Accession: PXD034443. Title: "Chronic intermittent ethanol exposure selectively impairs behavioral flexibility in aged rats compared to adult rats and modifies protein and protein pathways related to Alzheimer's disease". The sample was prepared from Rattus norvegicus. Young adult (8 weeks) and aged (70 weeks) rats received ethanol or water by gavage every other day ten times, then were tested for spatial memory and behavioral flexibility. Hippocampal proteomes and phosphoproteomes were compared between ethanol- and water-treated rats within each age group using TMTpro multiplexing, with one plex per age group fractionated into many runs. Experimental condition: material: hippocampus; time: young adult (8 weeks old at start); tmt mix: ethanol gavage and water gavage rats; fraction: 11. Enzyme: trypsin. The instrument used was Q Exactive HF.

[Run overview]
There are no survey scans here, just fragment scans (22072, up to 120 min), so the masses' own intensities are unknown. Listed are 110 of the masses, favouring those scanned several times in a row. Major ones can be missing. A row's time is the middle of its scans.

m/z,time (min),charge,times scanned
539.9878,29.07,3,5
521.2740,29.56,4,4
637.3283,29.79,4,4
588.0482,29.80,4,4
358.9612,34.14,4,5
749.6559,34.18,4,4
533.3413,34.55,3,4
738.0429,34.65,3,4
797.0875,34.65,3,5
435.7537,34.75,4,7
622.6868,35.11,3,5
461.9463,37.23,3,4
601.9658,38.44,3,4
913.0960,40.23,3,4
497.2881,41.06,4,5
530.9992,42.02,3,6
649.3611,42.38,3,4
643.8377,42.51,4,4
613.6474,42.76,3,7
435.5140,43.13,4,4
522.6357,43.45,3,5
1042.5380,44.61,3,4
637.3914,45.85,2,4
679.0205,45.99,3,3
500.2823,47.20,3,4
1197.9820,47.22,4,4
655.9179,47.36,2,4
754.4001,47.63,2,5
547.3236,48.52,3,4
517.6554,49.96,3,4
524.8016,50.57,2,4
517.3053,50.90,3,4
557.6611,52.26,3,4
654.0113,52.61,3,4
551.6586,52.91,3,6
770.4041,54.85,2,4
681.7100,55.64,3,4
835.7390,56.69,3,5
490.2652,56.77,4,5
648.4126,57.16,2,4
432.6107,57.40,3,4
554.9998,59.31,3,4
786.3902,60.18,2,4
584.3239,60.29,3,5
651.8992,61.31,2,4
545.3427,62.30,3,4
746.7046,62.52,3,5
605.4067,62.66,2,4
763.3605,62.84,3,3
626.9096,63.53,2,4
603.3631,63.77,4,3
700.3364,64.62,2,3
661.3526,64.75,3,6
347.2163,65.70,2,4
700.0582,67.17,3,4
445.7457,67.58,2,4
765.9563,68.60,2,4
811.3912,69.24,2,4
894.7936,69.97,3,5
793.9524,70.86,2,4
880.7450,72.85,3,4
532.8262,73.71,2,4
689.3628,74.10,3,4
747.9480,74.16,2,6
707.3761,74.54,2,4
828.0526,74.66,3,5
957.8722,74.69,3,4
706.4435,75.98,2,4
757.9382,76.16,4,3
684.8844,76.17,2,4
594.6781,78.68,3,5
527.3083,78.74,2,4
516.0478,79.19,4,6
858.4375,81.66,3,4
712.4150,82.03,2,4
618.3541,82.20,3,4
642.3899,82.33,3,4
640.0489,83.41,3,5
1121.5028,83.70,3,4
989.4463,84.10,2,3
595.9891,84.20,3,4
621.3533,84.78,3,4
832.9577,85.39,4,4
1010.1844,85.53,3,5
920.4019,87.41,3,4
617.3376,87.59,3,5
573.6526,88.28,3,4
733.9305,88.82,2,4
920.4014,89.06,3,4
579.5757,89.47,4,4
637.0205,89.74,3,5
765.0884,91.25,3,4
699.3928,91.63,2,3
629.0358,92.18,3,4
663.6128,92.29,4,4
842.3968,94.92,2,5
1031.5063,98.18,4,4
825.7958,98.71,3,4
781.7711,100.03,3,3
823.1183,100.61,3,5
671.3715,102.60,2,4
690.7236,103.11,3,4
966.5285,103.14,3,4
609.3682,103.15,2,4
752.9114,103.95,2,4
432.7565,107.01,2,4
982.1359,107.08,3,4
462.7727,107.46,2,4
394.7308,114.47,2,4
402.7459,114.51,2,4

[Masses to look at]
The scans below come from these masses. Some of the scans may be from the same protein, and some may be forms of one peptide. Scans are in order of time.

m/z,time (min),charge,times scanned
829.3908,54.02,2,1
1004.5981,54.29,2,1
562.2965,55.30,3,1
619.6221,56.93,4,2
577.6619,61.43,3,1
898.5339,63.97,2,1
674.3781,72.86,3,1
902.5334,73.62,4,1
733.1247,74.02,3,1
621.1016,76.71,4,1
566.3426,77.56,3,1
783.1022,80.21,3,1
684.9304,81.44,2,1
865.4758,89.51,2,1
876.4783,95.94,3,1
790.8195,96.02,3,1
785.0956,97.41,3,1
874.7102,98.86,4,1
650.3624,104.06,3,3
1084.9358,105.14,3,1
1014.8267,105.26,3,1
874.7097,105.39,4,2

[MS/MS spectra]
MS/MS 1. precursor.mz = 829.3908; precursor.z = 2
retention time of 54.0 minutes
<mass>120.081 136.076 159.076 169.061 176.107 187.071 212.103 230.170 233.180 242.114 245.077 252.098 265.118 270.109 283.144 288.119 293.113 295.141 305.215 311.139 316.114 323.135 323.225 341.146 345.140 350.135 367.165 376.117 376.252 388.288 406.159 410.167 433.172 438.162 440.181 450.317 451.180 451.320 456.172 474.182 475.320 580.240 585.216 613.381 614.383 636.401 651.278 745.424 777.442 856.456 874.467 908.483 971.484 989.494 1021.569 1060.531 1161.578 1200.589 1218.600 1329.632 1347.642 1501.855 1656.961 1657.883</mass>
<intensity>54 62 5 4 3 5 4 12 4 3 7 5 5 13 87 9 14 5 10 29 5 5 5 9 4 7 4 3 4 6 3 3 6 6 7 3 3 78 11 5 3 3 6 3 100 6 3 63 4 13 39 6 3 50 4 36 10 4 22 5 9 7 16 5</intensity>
Peak identities: 451.320 y1, 614.383 y2, 745.424 y3, 874.467 y4, 989.494 y5, 1060.531 y6, 1161.578 y7, 1218.600 y8, 1347.642 y9, 311.139 b2, 440.181 b3, 856.456 y4-H2O, 971.484 y5-H2O, 1200.589 y8-H2O, 1329.632 y9-H2O, 580.240 b5-H2O, 651.278 b6-H2O, 283.144 a2, 159.076 int. GT, 169.061 int. EG-H2O, 187.071 int. EG, 245.077 int. DE, 265.118 int. YE-CO, 270.109 int. EGT-H2O, 288.119 int. EGT, 293.113 int. YE, 316.114 int. ADE, 345.140 int. GTAD, 350.135 int. YEG, 376.117 int. DEM, 451.180 int. YEGT, 120.081 F immonium, 136.076 Y immonium, 305.215 intact tag
Proposed peptide: FYEGTADEMYK(+304.21) - almost certain
Source protein: Hydroxyacylglutathione hydrolase, mitochondrial (Hagh, O35952)

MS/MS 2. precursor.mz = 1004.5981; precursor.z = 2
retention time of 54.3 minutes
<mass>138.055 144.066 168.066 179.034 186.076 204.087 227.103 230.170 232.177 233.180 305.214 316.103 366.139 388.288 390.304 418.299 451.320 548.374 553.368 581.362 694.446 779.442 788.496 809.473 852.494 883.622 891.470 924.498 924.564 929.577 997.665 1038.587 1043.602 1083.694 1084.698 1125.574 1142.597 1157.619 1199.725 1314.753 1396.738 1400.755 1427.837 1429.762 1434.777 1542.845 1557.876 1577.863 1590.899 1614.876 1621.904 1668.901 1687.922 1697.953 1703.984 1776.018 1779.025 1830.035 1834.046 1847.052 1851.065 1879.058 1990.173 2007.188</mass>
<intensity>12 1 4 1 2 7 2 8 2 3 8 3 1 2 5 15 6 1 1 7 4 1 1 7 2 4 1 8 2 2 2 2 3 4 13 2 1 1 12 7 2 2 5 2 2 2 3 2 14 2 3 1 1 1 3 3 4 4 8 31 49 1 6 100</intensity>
Peak identities: 451.320 y1, 883.622 y2, 997.665 y3, 1084.698 y4, 1199.725 y5, 1314.753 y6, 1427.837 y7, 1590.899 y8, 418.299 b1, 581.362 b2, 694.446 b3, 809.473 b4, 924.498 b5, 1125.574 b7, 1557.876 b8, 779.442 b8 2+, 390.304 a1, 553.368 a2, 305.214 intact tag
Proposed peptide: (+304.21)-IYIDDSNK(+304.21)K(+304.21) - almost certain
Source protein: Phosphatidylinositol 5-phosphate 4-kinase type-2 alpha (Pip4k2a, Q9R0I8)

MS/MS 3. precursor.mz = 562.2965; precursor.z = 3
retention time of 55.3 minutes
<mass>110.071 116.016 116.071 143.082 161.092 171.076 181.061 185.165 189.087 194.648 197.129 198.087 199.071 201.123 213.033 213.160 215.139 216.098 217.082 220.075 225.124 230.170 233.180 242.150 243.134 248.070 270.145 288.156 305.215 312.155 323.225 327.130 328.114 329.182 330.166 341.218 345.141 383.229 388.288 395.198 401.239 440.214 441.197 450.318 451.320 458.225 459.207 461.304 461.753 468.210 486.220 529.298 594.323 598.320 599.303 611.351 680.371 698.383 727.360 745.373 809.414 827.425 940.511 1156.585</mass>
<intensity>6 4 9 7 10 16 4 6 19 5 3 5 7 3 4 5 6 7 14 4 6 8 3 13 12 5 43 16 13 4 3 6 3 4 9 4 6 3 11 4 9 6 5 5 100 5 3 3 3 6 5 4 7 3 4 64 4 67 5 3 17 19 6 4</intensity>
Peak identities: 451.320 y1, 611.351 y2, 698.383 y3, 827.425 y4, 940.511 y5, 1156.585 y7, 189.087 b2, 288.156 b3, 401.239 b4, 529.298 b5, 745.373 b7, 594.323 y2-NH3, 680.371 y3-H2O, 809.414 y4-H2O, 461.753 y5-H2O 2+, 171.076 b2-H2O, 270.145 b3-H2O, 383.229 b4-H2O, 598.320 b6-H2O, 599.303 b6-NH3, 727.360 b7-H2O, 161.092 a2, 185.165 int. VL-CO, 198.087 int. QS-H2O, 199.071 int. SE-H2O, 201.123 int. TV, 213.160 int. VL, 215.139 int. EL-CO, 216.098 int. QS, 217.082 int. SE, 220.075 int. SC(+57.02)-CO, 225.124 int. EL-H2O, 242.150 int. LQ, 243.134 int. EL, 248.070 int. SC(+57.02), 312.155 int. SEL-H2O, 327.130 int. QSE-H2O, 329.182 int. LQS, 330.166 int. SEL, 341.218 int. VLQ, 345.141 int. QSE, 458.225 int. LQSE, 459.207 int. SELE, 305.215 intact tag
Proposed peptide: STVLQSELESC(+57.02)K(+304.21) - almost certain
Source protein: Geranylgeranyl transferase type-2 subunit alpha (Rabggta, Q08602)

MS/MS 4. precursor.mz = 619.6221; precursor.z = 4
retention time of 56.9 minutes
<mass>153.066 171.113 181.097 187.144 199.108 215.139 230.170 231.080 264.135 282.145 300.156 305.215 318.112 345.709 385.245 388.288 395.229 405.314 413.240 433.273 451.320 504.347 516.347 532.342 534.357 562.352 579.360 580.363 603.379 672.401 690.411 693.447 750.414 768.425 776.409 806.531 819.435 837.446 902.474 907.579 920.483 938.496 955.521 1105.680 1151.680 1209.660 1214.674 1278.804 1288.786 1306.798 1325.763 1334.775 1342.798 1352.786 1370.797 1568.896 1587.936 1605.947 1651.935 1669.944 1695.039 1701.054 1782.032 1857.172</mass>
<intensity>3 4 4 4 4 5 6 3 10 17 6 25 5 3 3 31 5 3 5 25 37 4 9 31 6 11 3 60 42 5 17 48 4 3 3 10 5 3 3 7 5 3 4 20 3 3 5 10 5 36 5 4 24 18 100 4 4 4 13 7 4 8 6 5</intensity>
Peak identities: 451.320 y1, 580.363 y2, 693.447 y3, 806.531 y4, 907.579 y5, 1105.680 y7, 433.273 b1, 532.342 b2, 603.379 b3, 690.411 b4, 837.446 b5, 938.496 b6, 1370.797 b7, 1568.896 b9, 1669.944 b10, 562.352 y2-H2O, 672.401 b4-H2O, 819.435 b5-H2O, 920.483 b6-H2O, 1306.798 b7-CH4SO, 1352.786 b7-H2O, 1605.947 b10-CH4SO, 1651.935 b10-H2O, 504.347 a2, 1342.798 a7, 171.113 int. VA, 181.097 int. PT-H2O, 187.144 int. TI-CO, 199.108 int. PT, 215.139 int. TI, 282.145 int. PTT-H2O, 300.156 int. PTT, 413.240 int. PTTI, 516.347 int. TK(+304.21)-H2O, 534.357 int. TK(+304.21), 768.425 int. SM(+15.99)TK(+304.21), 305.215 intact tag
Proposed peptide: (+304.21)-QVASM(+15.99)TK(+304.21)PTTIIEK(+304.21) - almost certain
Source protein: Fatty acid-binding protein, heart (Fabp3, P07483)

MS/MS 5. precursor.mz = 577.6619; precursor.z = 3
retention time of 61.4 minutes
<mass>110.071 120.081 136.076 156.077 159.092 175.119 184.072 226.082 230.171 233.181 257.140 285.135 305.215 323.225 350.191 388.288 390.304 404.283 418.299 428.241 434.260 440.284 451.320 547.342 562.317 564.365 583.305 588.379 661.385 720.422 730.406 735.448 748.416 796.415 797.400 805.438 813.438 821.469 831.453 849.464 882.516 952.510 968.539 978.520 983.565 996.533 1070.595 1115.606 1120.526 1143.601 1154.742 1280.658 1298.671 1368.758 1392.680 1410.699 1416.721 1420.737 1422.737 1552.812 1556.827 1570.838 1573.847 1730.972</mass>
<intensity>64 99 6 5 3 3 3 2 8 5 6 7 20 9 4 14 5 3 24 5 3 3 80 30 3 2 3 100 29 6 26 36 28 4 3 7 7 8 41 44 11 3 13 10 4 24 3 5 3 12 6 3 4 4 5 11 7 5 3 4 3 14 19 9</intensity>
Peak identities: 451.320 y1, 588.379 y2, 735.448 y3, 882.516 y4, 983.565 y5, 1070.595 y6, 418.299 b1, 547.342 b2, 661.385 b3, 748.416 b4, 849.464 b5, 996.533 b6, 1143.601 b7, 1280.658 b8, 730.406 b4-H2O, 831.453 b5-H2O, 978.520 b6-H2O, 390.304 a1, 720.422 a4, 821.469 a5, 968.539 a6, 1115.606 a7, 1730.972 p, 257.140 int. FH-CO, 285.135 int. FH, 110.071 H immonium, 120.081 F immonium, 305.215 intact tag
Proposed peptide: (+304.21)-LENSTFFHK(+304.21) - almost certain
Source protein: Voltage-dependent P/Q-type calcium channel subunit alpha-1A (Cacna1a, P54282)

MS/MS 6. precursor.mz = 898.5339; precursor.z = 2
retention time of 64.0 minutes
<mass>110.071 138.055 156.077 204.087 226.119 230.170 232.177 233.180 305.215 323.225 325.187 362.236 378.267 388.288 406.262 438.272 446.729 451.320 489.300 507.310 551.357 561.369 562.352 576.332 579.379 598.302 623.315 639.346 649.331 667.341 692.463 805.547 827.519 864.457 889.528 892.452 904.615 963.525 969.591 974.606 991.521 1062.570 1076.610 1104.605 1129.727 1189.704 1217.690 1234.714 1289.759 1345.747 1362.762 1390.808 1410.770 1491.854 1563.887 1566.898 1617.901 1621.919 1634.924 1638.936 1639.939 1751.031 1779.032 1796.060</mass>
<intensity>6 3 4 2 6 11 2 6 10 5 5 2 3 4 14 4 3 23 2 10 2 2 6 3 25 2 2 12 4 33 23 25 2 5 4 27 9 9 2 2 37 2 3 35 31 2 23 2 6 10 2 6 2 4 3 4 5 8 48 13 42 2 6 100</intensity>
Peak identities: 451.320 y1, 579.379 y2, 692.463 y3, 805.547 y4, 904.615 y5, 1129.727 y7, 1289.759 y8, 1390.808 y9, 406.262 b1, 507.310 b2, 667.341 b3, 892.452 b5, 991.521 b6, 1104.605 b7, 1217.690 b8, 1345.747 b9, 561.369 y2-H2O, 562.352 y2-NH3, 489.300 b2-H2O, 649.331 b3-H2O, 378.267 a1, 639.346 a3, 864.457 a5, 963.525 a6, 1076.610 a7, 889.528 p-H2O 2+, 1796.060 p, 226.119 int. PQ, 325.187 int. PQV, 438.272 int. PQVL, 551.357 int. PQVLI, 305.215 intact tag
Proposed peptide: (+304.21)-TTC(+57.02)PQVLIQK(+304.21) - almost certain
Source protein: E3 ubiquitin-protein ligase (Ubr1, D5MTG9)

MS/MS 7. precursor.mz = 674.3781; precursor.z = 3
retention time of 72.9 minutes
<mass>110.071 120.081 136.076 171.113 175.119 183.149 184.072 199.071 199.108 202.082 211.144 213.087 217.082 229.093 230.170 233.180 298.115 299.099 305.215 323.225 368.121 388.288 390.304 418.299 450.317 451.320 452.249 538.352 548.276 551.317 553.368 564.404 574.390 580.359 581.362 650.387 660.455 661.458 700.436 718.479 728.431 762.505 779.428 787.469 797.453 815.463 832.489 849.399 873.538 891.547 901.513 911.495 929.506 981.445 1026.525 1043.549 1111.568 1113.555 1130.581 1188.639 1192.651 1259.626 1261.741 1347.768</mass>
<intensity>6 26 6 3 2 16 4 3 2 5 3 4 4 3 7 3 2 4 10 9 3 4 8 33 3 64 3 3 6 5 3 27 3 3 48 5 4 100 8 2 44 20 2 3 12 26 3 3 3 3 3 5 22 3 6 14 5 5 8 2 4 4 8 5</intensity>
Peak identities: 451.320 y1, 564.404 y2, 661.458 y3, 762.505 y4, 891.547 y5, 418.299 b1, 581.362 b2, 728.431 b3, 815.463 b4, 929.506 b5, 1043.549 b6, 1130.581 b7, 1259.626 b8, 873.538 y5-H2O, 797.453 b4-H2O, 911.495 b5-H2O, 1026.525 b6-NH3, 1113.555 b7-NH3, 390.304 a1, 553.368 a2, 700.436 a3, 787.469 a4, 901.513 a5, 171.113 int. TP-CO, 183.149 int. PI-CO, 184.072 int. SN-H2O, 199.071 int. SE-H2O, 199.108 int. TP, 202.082 int. SN, 211.144 int. PI, 217.082 int. SE, 229.093 int. NN, 120.081 F immonium, 136.076 Y immonium, 305.215 intact tag
Proposed peptide: (+304.21)-IYFSNNSETPIK(+304.21) - almost certain
Source protein: AP-3 complex subunit beta (Ap3b2, A0ABK0LE23)

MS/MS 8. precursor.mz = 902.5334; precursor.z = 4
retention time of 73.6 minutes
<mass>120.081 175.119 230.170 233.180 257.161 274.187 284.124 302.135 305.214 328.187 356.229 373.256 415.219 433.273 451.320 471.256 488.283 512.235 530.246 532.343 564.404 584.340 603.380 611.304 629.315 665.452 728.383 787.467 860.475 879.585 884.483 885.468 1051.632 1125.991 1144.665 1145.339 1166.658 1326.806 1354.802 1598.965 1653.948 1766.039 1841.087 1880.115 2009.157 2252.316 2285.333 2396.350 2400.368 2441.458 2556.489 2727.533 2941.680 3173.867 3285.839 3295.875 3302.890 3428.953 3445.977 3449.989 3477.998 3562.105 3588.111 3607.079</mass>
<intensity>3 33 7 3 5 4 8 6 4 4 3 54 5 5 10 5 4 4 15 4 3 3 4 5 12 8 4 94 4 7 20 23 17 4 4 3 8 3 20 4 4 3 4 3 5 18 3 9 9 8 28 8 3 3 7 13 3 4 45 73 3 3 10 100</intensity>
Against scan 4, this peptide measures about 1131.65 Da heavier. The peaks in common include scan 4's b1, b2, b3 and y1.
Peak identities: 451.320 y1, 564.404 y2, 665.452 y3, 879.585 y5, 1051.632 y7, 1166.658 y8, 1598.965 y9, 1841.087 y11, 433.273 b1, 532.343 b2, 603.380 b3, 1354.802 b7, 1653.948 b10, 1880.115 b12, 2009.157 b13, 2441.458 b14, 2556.489 b15, 1326.806 a7, 305.214 intact tag
Proposed peptide: (+304.21)-QVASMTK(+304.21)PTTIIEK(+304.21)N(+0.98)GDTITIK(+304.21) - almost certain
Source protein: Fatty acid-binding protein, heart (Fabp3, P07483)

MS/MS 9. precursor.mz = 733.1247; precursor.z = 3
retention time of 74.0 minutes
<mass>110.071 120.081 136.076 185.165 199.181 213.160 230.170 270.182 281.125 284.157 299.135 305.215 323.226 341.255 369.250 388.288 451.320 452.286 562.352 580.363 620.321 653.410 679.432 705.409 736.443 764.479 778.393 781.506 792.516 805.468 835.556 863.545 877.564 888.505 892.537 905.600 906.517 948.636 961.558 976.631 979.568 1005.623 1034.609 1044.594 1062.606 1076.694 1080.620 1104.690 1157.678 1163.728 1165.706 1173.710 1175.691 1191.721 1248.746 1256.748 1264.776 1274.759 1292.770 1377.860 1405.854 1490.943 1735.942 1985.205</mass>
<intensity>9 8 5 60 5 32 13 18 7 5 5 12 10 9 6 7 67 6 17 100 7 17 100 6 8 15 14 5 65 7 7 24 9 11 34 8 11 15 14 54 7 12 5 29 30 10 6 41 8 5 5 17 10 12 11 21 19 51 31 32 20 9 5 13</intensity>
Peak identities: 451.320 y1, 580.363 y2, 679.432 y3, 792.516 y4, 905.600 y5, 1985.205 y15, 213.160 b2, 270.182 b3, 369.250 b4, 653.410 b6, 863.545 b8, 976.631 b9, 1104.690 b10, 1191.721 b11, 1292.770 b12, 1405.854 b13, 562.352 y2-H2O, 1173.710 b11-H2O, 1274.759 b12-H2O, 185.165 a2, 341.255 a4, 835.556 a8, 948.636 a9, 1076.694 a10, 1163.728 a11, 1264.776 a12, 1377.860 a13, 452.286 int. PLLQ, 305.215 intact tag
Proposed peptide: VLGVQRPLLQSTIIVEK(+304.21) - almost certain
Source protein: Exocyst complex component 4 (Exoc4, Q62824)

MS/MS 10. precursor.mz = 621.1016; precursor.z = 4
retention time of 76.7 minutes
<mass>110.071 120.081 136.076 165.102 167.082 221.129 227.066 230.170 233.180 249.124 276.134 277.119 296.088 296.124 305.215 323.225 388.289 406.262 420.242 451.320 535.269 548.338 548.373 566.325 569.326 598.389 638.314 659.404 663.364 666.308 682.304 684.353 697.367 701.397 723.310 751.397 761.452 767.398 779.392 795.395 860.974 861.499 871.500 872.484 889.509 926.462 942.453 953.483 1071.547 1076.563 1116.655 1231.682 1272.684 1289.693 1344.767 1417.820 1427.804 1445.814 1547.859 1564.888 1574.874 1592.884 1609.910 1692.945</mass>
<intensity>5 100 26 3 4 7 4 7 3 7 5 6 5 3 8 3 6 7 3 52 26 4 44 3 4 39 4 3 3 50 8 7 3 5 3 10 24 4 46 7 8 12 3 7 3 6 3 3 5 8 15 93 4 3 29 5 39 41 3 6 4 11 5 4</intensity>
Peak identities: 451.320 y1, 598.389 y2, 761.452 y3, 889.509 y4, 406.262 b1, 569.326 b2, 684.353 b3, 1116.655 b4, 1231.682 b5, 1344.767 b6, 1445.814 b7, 1592.884 b8, 860.974 b9 2+, 871.500 y4-H2O, 872.484 y4-NH3, 1427.804 b7-H2O, 1574.874 b8-H2O, 1417.820 a7, 1564.888 a8, 221.129 int. TF-CO, 249.124 int. TF, 276.134 int. FQ, 548.338 int. DK(+304.21), 663.364 int. DK(+304.21)D, 120.081 F immonium, 136.076 Y immonium, 305.215 intact tag
Proposed peptide: (+304.21)-TYDK(+304.21)DITFQYFK(+304.21) - almost certain
Source protein: Calcipressin-1 (Rcan1, Q6IN33)

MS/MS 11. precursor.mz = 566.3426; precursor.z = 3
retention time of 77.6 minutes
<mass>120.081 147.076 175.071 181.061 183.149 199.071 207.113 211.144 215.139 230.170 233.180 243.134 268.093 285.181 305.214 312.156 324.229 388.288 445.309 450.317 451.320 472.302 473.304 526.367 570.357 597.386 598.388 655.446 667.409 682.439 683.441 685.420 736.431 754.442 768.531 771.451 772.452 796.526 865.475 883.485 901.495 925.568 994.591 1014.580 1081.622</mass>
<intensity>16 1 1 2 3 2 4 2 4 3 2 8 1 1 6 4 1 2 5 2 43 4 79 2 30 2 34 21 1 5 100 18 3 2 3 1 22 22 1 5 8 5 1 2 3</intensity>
Peak identities: 451.320 y1, 598.388 y2, 685.420 y3, 772.452 y4, 901.495 y5, 1014.580 y6, 473.304 b2, 570.357 b3, 683.441 b4, 796.526 b5, 925.568 b6, 667.409 y3-H2O, 754.442 y4-H2O, 883.485 y5-H2O, 994.591 b7-H2O, 1081.622 b8-H2O, 445.309 a2, 655.446 a4, 768.531 a5, 147.076 int. SS-CO, 175.071 int. SS, 183.149 int. PI-CO, 211.144 int. PI, 215.139 int. LE-CO, 243.134 int. LE, 324.229 int. PIL, 120.081 F immonium, 305.214 intact tag
Proposed peptide: (+304.21)-PAPILESSFK(+304.21) - almost certain
Source protein: AP-3 complex subunit beta (Ap3b2, A0ABK0LE23)

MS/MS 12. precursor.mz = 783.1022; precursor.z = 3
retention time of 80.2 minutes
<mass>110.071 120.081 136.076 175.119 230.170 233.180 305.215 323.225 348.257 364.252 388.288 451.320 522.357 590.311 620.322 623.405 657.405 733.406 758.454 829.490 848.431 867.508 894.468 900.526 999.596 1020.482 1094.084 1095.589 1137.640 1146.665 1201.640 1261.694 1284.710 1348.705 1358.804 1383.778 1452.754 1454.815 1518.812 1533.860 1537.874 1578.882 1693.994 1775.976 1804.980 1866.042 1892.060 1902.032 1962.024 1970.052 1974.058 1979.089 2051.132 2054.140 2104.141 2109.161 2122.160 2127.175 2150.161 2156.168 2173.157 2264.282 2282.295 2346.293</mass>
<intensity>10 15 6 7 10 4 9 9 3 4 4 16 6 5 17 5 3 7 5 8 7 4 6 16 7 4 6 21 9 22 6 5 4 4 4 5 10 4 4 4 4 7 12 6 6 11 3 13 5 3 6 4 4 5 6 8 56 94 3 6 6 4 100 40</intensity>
Peak identities: 175.119 y1, 657.405 y6, 758.454 y7, 829.490 y8, 900.526 y9, 999.596 y10, 1146.665 y11, 1261.694 y12, 1693.994 y13, 1201.640 b5, 1348.705 b6, 1518.812 b8, 1892.060 y15-CH4SO, 590.311 b3-CH4SO, 1137.640 b5-CH4SO, 1284.710 b6-CH4SO, 1383.778 b7-CH4SO, 1454.815 b8-CH4SO, 2156.168 b15-NH3, 364.252 a1, 120.081 F immonium, 305.215 intact tag
Proposed peptide: (+304.21)-SM(+15.99)DK(+304.21)DFVAATIQAIGR - almost certain
Source protein: AP-3 complex subunit beta (Ap3b2, A0ABK0LE23)

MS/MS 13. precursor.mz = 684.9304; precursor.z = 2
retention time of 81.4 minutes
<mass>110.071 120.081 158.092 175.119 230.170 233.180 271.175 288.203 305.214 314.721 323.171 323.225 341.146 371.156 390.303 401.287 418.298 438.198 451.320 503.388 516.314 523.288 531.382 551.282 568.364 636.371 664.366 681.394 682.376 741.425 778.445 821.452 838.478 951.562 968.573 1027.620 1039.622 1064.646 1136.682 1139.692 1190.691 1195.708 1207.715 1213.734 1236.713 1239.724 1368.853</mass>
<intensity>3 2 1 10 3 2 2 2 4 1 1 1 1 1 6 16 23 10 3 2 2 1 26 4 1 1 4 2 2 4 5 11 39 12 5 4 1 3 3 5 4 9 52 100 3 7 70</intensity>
Peak identities: 175.119 y1, 288.203 y2, 401.287 y3, 516.314 y4, 741.425 y6, 838.478 y7, 951.562 y8, 418.298 b1, 531.382 b2, 968.573 b6, 158.092 y1-NH3, 271.175 y2-NH3, 821.452 y7-NH3, 390.303 a1, 503.388 a2, 1368.853 p, 323.171 int. PPQ, 341.146 int. PQD, 438.198 int. PPQD, 551.282 int. PPQDI, 664.366 int. PPQDIL, 305.214 intact tag
Proposed peptide: (+304.21)-LIPPQDILR - almost certain
Source protein: Exocyst complex component 4 (Exoc4, Q62824)

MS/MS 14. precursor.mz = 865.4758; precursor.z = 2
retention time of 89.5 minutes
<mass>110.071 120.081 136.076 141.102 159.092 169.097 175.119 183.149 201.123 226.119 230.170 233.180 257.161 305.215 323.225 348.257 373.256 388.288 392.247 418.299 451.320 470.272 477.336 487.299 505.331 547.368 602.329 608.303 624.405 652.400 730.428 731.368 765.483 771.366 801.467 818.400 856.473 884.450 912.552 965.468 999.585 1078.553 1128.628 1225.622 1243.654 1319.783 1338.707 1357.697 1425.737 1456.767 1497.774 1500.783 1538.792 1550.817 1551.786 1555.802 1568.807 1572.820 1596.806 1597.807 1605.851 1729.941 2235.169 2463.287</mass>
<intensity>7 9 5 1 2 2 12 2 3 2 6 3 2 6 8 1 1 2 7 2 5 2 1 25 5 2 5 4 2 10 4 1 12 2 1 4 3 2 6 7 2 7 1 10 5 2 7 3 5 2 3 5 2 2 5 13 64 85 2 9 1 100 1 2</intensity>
Peak identities: 175.119 y1, 373.256 y3, 487.299 y4, 602.329 y5, 731.368 y6, 818.400 y7, 965.468 y8, 1078.553 y9, 1225.622 y10, 1338.707 y11, 392.247 b1, 505.331 b2, 652.400 b3, 765.483 b4, 912.552 b5, 999.585 b6, 1128.628 b7, 1243.654 b8, 1357.697 b9, 1456.767 b10, 257.161 y2-NH3, 470.272 y4-NH3, 477.336 a2, 624.405 a3, 856.473 p-H2O 2+, 1729.941 p, 120.081 F immonium, 305.215 intact tag
Proposed peptide: (+304.21)-SLFLFSEDNVVR - almost certain
Source protein: Voltage-dependent P/Q-type calcium channel subunit alpha-1A (Cacna1a, P54282)

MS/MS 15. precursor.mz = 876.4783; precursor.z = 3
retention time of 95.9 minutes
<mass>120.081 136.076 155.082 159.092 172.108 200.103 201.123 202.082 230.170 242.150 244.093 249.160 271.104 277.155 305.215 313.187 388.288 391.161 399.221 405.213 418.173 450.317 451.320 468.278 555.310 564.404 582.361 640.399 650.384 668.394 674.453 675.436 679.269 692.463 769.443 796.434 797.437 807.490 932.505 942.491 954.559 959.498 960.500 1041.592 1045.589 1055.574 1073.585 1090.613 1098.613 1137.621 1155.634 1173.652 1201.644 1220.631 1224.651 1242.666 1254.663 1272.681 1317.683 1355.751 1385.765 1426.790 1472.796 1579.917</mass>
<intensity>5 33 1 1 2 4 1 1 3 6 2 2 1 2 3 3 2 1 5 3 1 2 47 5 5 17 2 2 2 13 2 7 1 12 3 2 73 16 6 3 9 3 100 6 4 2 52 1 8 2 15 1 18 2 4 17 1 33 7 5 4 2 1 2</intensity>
Peak identities: 451.320 y1, 564.404 y2, 692.463 y3, 807.490 y4, 954.559 y5, 1041.592 y6, 1098.613 y7, 1155.634 y8, 1242.666 y9, 1355.751 y10, 1426.790 y11, 468.278 b1, 555.310 b2, 668.394 b3, 797.437 b4, 960.500 b5, 1073.585 b6, 1201.644 b7, 1272.681 b8, 1385.765 b9, 1472.796 b10, 674.453 y3-H2O, 675.436 y3-NH3, 1137.621 y8-H2O, 1224.651 y9-H2O, 650.384 b3-H2O, 942.491 b5-H2O, 1055.574 b6-H2O, 1254.663 b8-H2O, 640.399 a3, 769.443 a4, 932.505 a5, 1045.589 a6, 1173.652 a7, 172.108 int. QA-CO, 200.103 int. QA, 201.123 int. SL, 202.082 int. SGG, 242.150 int. IQ, 244.093 int. DQ, 249.160 int. YI-CO, 277.155 int. YI, 313.187 int. IQA, 391.161 int. FDQ, 405.213 int. YIQ, 120.081 F immonium, 136.076 Y immonium, 305.215 intact tag
Proposed peptide: (+304.21)-YSLEYIQALSGGSFDQIK(+304.21) - almost certain
Source protein: Uroporphyrinogen III synthase (Uros, Q5XIF2)

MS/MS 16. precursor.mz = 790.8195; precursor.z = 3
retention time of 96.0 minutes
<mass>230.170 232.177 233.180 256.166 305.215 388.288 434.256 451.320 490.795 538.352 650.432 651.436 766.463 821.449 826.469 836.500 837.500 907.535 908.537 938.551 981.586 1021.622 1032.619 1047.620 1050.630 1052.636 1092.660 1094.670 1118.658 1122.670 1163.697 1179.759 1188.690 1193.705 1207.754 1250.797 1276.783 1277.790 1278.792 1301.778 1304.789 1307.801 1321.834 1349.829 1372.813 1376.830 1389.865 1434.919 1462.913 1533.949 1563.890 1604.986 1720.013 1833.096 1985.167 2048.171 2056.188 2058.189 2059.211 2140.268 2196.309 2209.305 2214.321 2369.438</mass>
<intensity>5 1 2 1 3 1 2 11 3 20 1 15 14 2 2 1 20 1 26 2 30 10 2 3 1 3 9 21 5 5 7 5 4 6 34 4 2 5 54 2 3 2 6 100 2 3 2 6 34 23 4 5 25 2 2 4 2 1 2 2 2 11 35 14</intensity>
Peak identities: 451.320 y1, 538.352 y2, 651.436 y3, 766.463 y4, 837.500 y5, 908.537 y6, 1021.622 y7, 1092.660 y8, 1163.697 y9, 1276.783 y10, 1389.865 y11, 434.256 b1, 981.586 b3, 1094.670 b4, 1207.754 b5, 1278.792 b6, 1349.829 b7, 1462.913 b8, 1533.949 b9, 1604.986 b10, 1720.013 b11, 1833.096 b12, 1179.759 a5, 1250.797 a6, 1321.834 a7, 1434.919 a8, 256.166 int. LAA, 305.215 intact tag
Proposed peptide: (+304.21)-EK(+304.21)DILAAIAADLSK(+304.21) - almost certain
Source protein: Aldehyde dehydrogenase family 3 member A2 (Aldh3a2, P30839)

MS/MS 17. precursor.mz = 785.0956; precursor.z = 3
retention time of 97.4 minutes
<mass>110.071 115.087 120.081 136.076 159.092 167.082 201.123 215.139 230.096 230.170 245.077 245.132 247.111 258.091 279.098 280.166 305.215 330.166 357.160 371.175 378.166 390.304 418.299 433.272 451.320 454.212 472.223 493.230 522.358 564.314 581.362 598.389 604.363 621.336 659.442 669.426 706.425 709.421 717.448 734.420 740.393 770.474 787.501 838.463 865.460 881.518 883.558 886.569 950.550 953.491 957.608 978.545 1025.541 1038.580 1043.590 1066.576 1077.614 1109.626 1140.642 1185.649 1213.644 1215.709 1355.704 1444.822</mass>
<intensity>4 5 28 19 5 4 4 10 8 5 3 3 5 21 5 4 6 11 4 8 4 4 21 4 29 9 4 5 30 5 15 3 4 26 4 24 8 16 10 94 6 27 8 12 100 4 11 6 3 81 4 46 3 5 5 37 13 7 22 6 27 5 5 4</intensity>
Peak identities: 451.320 y1, 522.358 y2, 669.426 y3, 770.474 y4, 883.558 y5, 1043.590 y6, 1140.642 y7, 418.299 b1, 581.362 b2, 709.421 b3, 838.463 b4, 953.491 b5, 1066.576 b6, 1213.644 b7, 390.304 a1, 1038.580 a6, 1185.649 a7, 215.139 int. LT, 230.096 int. PC(+57.02)-CO, 245.077 int. ED, 258.091 int. PC(+57.02), 371.175 int. PC(+57.02)L, 472.223 int. PC(+57.02)LT, 120.081 F immonium, 136.076 Y immonium, 305.215 intact tag
Proposed peptide: (+304.21)-IYQEDIFPC(+57.02)LTFAK(+304.21) - almost certain
Source protein: Rab-3A-interacting protein (Rab3ip, Q62739)
Likely co-fragmented peptide: (+304.21)-LIQQVAQEIWVC(+57.02)EK(+304.21) [z=3] - 659.442 b3, 740.393 y3, 787.501 b4, 886.569 b5, 957.608 b6, 1025.541 y5

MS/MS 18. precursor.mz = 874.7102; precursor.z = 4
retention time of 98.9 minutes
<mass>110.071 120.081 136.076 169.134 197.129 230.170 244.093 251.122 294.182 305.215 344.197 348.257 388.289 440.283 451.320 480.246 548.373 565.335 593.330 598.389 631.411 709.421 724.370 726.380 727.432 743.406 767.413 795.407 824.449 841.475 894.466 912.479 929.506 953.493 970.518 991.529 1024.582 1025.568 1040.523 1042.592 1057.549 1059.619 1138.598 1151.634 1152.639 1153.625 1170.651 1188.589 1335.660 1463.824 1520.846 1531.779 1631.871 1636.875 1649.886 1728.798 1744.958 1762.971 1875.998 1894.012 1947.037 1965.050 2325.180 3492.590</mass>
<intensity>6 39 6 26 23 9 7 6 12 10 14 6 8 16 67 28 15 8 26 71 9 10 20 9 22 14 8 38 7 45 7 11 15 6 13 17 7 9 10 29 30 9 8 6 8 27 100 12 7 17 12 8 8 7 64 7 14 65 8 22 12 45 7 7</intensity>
Peak identities: 451.320 y1, 598.389 y2, 727.432 y3, 841.475 y4, 970.518 y5, 1057.549 y6, 1188.589 y7, 1335.660 y8, 1531.779 y10, 743.406 b3, 929.506 b5, 1042.592 b6, 1170.651 b7, 1463.824 b10, 1520.846 b11, 1649.886 b12, 1762.971 b13, 1894.012 b14, 1965.050 b15, 709.421 y3-H2O, 953.493 y5-NH3, 1040.523 y6-NH3, 726.380 b3-NH3, 912.479 b5-NH3, 1024.582 b6-H2O, 1025.568 b6-NH3, 1152.639 b7-H2O, 1153.625 b7-NH3, 1631.871 b12-H2O, 1744.958 b13-H2O, 1875.998 b14-H2O, 1947.037 b15-H2O, 169.134 int. PV-CO, 197.129 int. PV, 244.093 int. EN, 294.182 int. PPV, 344.197 int. PVF, 480.246 int. PPVGE, 593.330 int. PPVGEL, 120.081 F immonium, 136.076 Y immonium, 305.215 intact tag
Proposed peptide: (+304.21)-QFYVSIQPPVGELMAPVFMSENEFK(+304.21) - almost certain
Source protein: AP-3 complex subunit beta (Ap3b2, A0ABK0LE23)

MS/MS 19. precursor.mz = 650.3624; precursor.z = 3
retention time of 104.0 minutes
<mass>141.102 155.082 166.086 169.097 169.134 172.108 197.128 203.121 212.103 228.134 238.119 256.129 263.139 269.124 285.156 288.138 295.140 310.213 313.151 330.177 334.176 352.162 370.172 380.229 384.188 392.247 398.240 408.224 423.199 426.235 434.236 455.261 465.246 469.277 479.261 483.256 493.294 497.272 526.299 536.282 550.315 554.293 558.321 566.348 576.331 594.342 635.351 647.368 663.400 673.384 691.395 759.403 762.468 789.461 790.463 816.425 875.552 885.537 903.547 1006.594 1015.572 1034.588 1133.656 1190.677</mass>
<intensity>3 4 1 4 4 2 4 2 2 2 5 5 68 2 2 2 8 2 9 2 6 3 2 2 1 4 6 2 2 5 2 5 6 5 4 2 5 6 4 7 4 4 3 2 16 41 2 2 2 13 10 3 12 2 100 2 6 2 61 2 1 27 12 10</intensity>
Peak identities: 166.086 y1, 263.139 y2, 334.176 y3, 759.403 y8, 816.425 y9, 392.247 b1, 493.294 b2, 594.342 b3, 691.395 b4, 790.463 b5, 903.547 b6, 1034.588 b7, 1133.656 b8, 1190.677 b9, 576.331 b3-H2O, 673.384 b4-H2O, 885.537 b6-H2O, 566.348 a3, 663.400 a4, 762.468 a5, 875.552 a6, 1006.594 a7, 141.102 int. AP-CO, 155.082 int. GP, 169.097 int. AP, 169.134 int. PV-CO, 197.128 int. PV, 212.103 int. GPG, 238.119 int. PGT-H2O, 256.129 int. PGT, 288.138 int. MVG, 310.213 int. PVI, 313.151 int. GPGT, 426.235 int. PGTGI, 497.272 int. PGTGIA
Proposed peptide: (+304.21)-STTPVIMVGPGTGIAPF - almost certain
Source protein: NADPH--cytochrome P450 reductase (Por, P00388)

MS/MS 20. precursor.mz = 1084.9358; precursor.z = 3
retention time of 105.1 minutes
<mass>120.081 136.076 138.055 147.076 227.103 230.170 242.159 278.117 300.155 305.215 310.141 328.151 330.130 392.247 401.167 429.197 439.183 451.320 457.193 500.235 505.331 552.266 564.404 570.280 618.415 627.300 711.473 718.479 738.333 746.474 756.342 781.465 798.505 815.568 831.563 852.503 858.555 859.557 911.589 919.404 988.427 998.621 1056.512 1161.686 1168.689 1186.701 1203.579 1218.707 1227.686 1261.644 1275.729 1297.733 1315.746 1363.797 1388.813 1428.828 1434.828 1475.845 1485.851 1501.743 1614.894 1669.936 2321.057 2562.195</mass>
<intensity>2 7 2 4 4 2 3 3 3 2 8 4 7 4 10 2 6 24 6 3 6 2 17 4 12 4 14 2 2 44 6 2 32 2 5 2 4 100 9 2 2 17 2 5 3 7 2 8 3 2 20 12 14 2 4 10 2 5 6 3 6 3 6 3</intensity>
Peak identities: 451.320 y1, 564.404 y2, 711.473 y3, 798.505 y4, 911.589 y5, 998.621 y6, 1161.686 y7, 1218.707 y8, 1275.729 y9, 1388.813 y10, 1475.845 y11, 392.247 b1, 505.331 b2, 618.415 b3, 746.474 b4, 859.557 b5, 1186.701 b8, 1315.746 b9, 1428.828 b10, 1485.851 b11, 1614.894 b12, 1168.689 b8-H2O, 1297.733 b9-H2O, 718.479 a4, 831.563 a5, 227.103 int. PE, 300.155 int. ELG, 310.141 int. PET-H2O, 328.151 int. PET, 429.197 int. ELGE, 457.193 int. PETE, 570.280 int. PETEL, 627.300 int. PETELG, 120.081 F immonium, 136.076 Y immonium, 305.215 intact tag
Proposed peptide: (+304.21)-SILQLPETELGEYSLGGYSISFLK(+304.21) - almost certain
Source protein: Ubiquitin-like 7 (Ubl7, A0A8I5ZWS3)

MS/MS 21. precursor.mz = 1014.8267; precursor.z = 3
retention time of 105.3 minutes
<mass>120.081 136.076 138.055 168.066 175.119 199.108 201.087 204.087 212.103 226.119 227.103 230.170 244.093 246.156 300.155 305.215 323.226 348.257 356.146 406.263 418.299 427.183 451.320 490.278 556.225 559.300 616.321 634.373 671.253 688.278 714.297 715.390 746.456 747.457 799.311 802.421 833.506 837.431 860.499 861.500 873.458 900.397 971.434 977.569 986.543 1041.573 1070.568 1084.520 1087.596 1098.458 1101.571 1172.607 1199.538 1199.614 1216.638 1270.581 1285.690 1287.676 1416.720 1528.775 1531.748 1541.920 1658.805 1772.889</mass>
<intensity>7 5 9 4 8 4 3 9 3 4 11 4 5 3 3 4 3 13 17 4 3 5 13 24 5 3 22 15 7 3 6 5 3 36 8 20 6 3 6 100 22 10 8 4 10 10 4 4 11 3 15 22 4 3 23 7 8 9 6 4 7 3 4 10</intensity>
Peak identities: 175.119 y1, 246.156 y2, 490.278 y4, 714.297 y6, 900.397 y8, 971.434 y9, 1084.520 y10, 1199.538 y11, 1270.581 y12, 406.263 b1, 634.373 b3, 747.457 b4, 861.500 b5, 1087.596 b7, 1216.638 b8, 1287.676 b9, 1416.720 b10, 1531.748 b11, 1772.889 b13, 559.300 y5-H3PO4, 616.321 y6-H3PO4, 715.390 y7-H3PO4, 802.421 y8-H3PO4, 873.458 y9-H3PO4, 986.543 y10-H3PO4, 1101.571 y11-H3PO4, 1172.607 y12-H3PO4, 1285.690 y13-H3PO4, 1528.775 y15-H3PO4, 1070.568 b7-NH3, 1199.614 b8-NH3, 833.506 a5, 199.108 int. PE-CO, 201.087 int. EA, 212.103 int. NP, 227.103 int. PE, 244.093 int. DQ, 300.155 int. LAD, 356.146 int. PEE, 427.183 int. PEEA, 556.225 int. PEEAE, 671.253 int. PEEAED, 120.081 F immonium, 305.215 intact tag
Proposed peptide: (+304.21)-TDLLNPEEAEDQLADIASVGS(+79.97)PFAR - almost certain
Source protein: Voltage-dependent P/Q-type calcium channel subunit alpha-1A (Cacna1a, P54282)

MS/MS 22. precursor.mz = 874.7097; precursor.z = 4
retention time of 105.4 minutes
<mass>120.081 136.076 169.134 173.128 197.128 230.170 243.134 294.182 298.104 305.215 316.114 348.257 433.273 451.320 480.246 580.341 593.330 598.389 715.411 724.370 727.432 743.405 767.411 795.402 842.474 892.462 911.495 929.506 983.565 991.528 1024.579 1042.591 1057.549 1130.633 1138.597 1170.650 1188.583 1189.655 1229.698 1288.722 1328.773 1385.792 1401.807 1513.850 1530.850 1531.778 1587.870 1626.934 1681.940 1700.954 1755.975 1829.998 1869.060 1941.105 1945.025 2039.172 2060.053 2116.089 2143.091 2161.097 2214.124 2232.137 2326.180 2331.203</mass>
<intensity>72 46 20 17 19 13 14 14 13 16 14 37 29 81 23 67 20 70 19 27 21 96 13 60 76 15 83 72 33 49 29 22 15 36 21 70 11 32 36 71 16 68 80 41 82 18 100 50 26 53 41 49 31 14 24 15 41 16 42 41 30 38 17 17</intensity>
Same precursor as scan 18, but 7 min later. The peaks in common include that scan's b6, b7, y1, y2, y3, y6, y7 and y10.
Peak identities: 451.320 y1, 598.389 y2, 727.432 y3, 1057.549 y6, 1188.583 y7, 1531.778 y10, 2326.180 y18, 433.273 b1, 580.341 b2, 743.405 b3, 842.474 b4, 929.506 b5, 1042.591 b6, 1170.650 b7, 911.495 b5-H2O, 1024.579 b6-H2O, 715.411 a3, 294.182 int. PPV, 480.246 int. PPVGE, 593.330 int. PPVGEL, 120.081 F immonium, 136.076 Y immonium, 305.215 intact tag
Proposed peptide: (+304.21)-QFYVSIQPPVGELMAPVFMSENEFK(+304.21) - almost certain
Source protein: AP-3 complex subunit beta (Ap3b2, A0ABK0LE23)

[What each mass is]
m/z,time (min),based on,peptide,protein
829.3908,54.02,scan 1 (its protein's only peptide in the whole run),FYEGTADEMYK(+304.21),Hagh (rests on one peptide)
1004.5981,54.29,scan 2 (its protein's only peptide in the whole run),(+304.21)-IYIDDSNK(+304.21)K(+304.21),Pip4k2a (rests on one peptide)
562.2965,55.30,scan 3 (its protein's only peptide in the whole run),STVLQSELESC(+57.02)K(+304.21),Rabggta (rests on one peptide)
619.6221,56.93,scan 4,(+304.21)-QVASM(+15.99)TK(+304.21)PTTIIEK(+304.21),Fabp3
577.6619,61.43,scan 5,(+304.21)-LENSTFFHK(+304.21),Cacna1a
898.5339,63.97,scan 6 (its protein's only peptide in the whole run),(+304.21)-TTC(+57.02)PQVLIQK(+304.21),Ubr1 (rests on one peptide)
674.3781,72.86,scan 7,(+304.21)-IYFSNNSETPIK(+304.21),Ap3b2
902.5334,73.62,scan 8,(+304.21)-QVASMTK(+304.21)PTTIIEK(+304.21)N(+0.98)GDTITIK(+304.21),Fabp3
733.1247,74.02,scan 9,VLGVQRPLLQSTIIVEK(+304.21),Exoc4
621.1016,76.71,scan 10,(+304.21)-TYDK(+304.21)DITFQYFK(+304.21),Rcan1
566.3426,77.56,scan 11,(+304.21)-PAPILESSFK(+304.21),Ap3b2
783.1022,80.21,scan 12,(+304.21)-SM(+15.99)DK(+304.21)DFVAATIQAIGR,Ap3b2
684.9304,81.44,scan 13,(+304.21)-LIPPQDILR,Exoc4
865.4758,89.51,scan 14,(+304.21)-SLFLFSEDNVVR,Cacna1a
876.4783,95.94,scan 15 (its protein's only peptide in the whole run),(+304.21)-YSLEYIQALSGGSFDQIK(+304.21),Uros (rests on one peptide)
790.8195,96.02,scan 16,(+304.21)-EK(+304.21)DILAAIAADLSK(+304.21),Aldh3a2
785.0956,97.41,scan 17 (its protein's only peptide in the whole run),(+304.21)-IYQEDIFPC(+57.02)LTFAK(+304.21),Rab3ip (rests on one peptide)
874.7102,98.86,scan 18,(+304.21)-QFYVSIQPPVGELMAPVFMSENEFK(+304.21),Ap3b2
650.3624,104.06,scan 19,(+304.21)-STTPVIMVGPGTGIAPF,Por
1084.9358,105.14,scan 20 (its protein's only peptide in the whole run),(+304.21)-SILQLPETELGEYSLGGYSISFLK(+304.21),Ubl7 (rests on one peptide)
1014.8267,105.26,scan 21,(+304.21)-TDLLNPEEAEDQLADIASVGS(+79.97)PFAR,Cacna1a
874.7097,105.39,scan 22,(+304.21)-QFYVSIQPPVGELMAPVFMSENEFK(+304.21),Ap3b2

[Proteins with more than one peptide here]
- Scans 4 and 8: 2 peptides of Fatty acid-binding protein, heart (Fabp3, P07483). These scans cover residues 32-53 of its 133 residues.
- Scans 5, 14 and 21: 3 peptides of Voltage-dependent P/Q-type calcium channel subunit alpha-1A (Cacna1a, P54282). These scans cover residues 79-90, 433-457 and 465-473 of its 2212 residues.
- Scans 7, 11, 12, 18 and 22: 4 peptides of AP-3 complex subunit beta (Ap3b2, A0ABK0LE23). These scans cover residues 463-478, 651-660, 936-947 and 1002-1026 of its 1125 residues.
- Scans 9 and 13: 2 peptides of Exocyst complex component 4 (Exoc4, Q62824). These scans cover residues 570-586 and 695-703 of its 975 residues.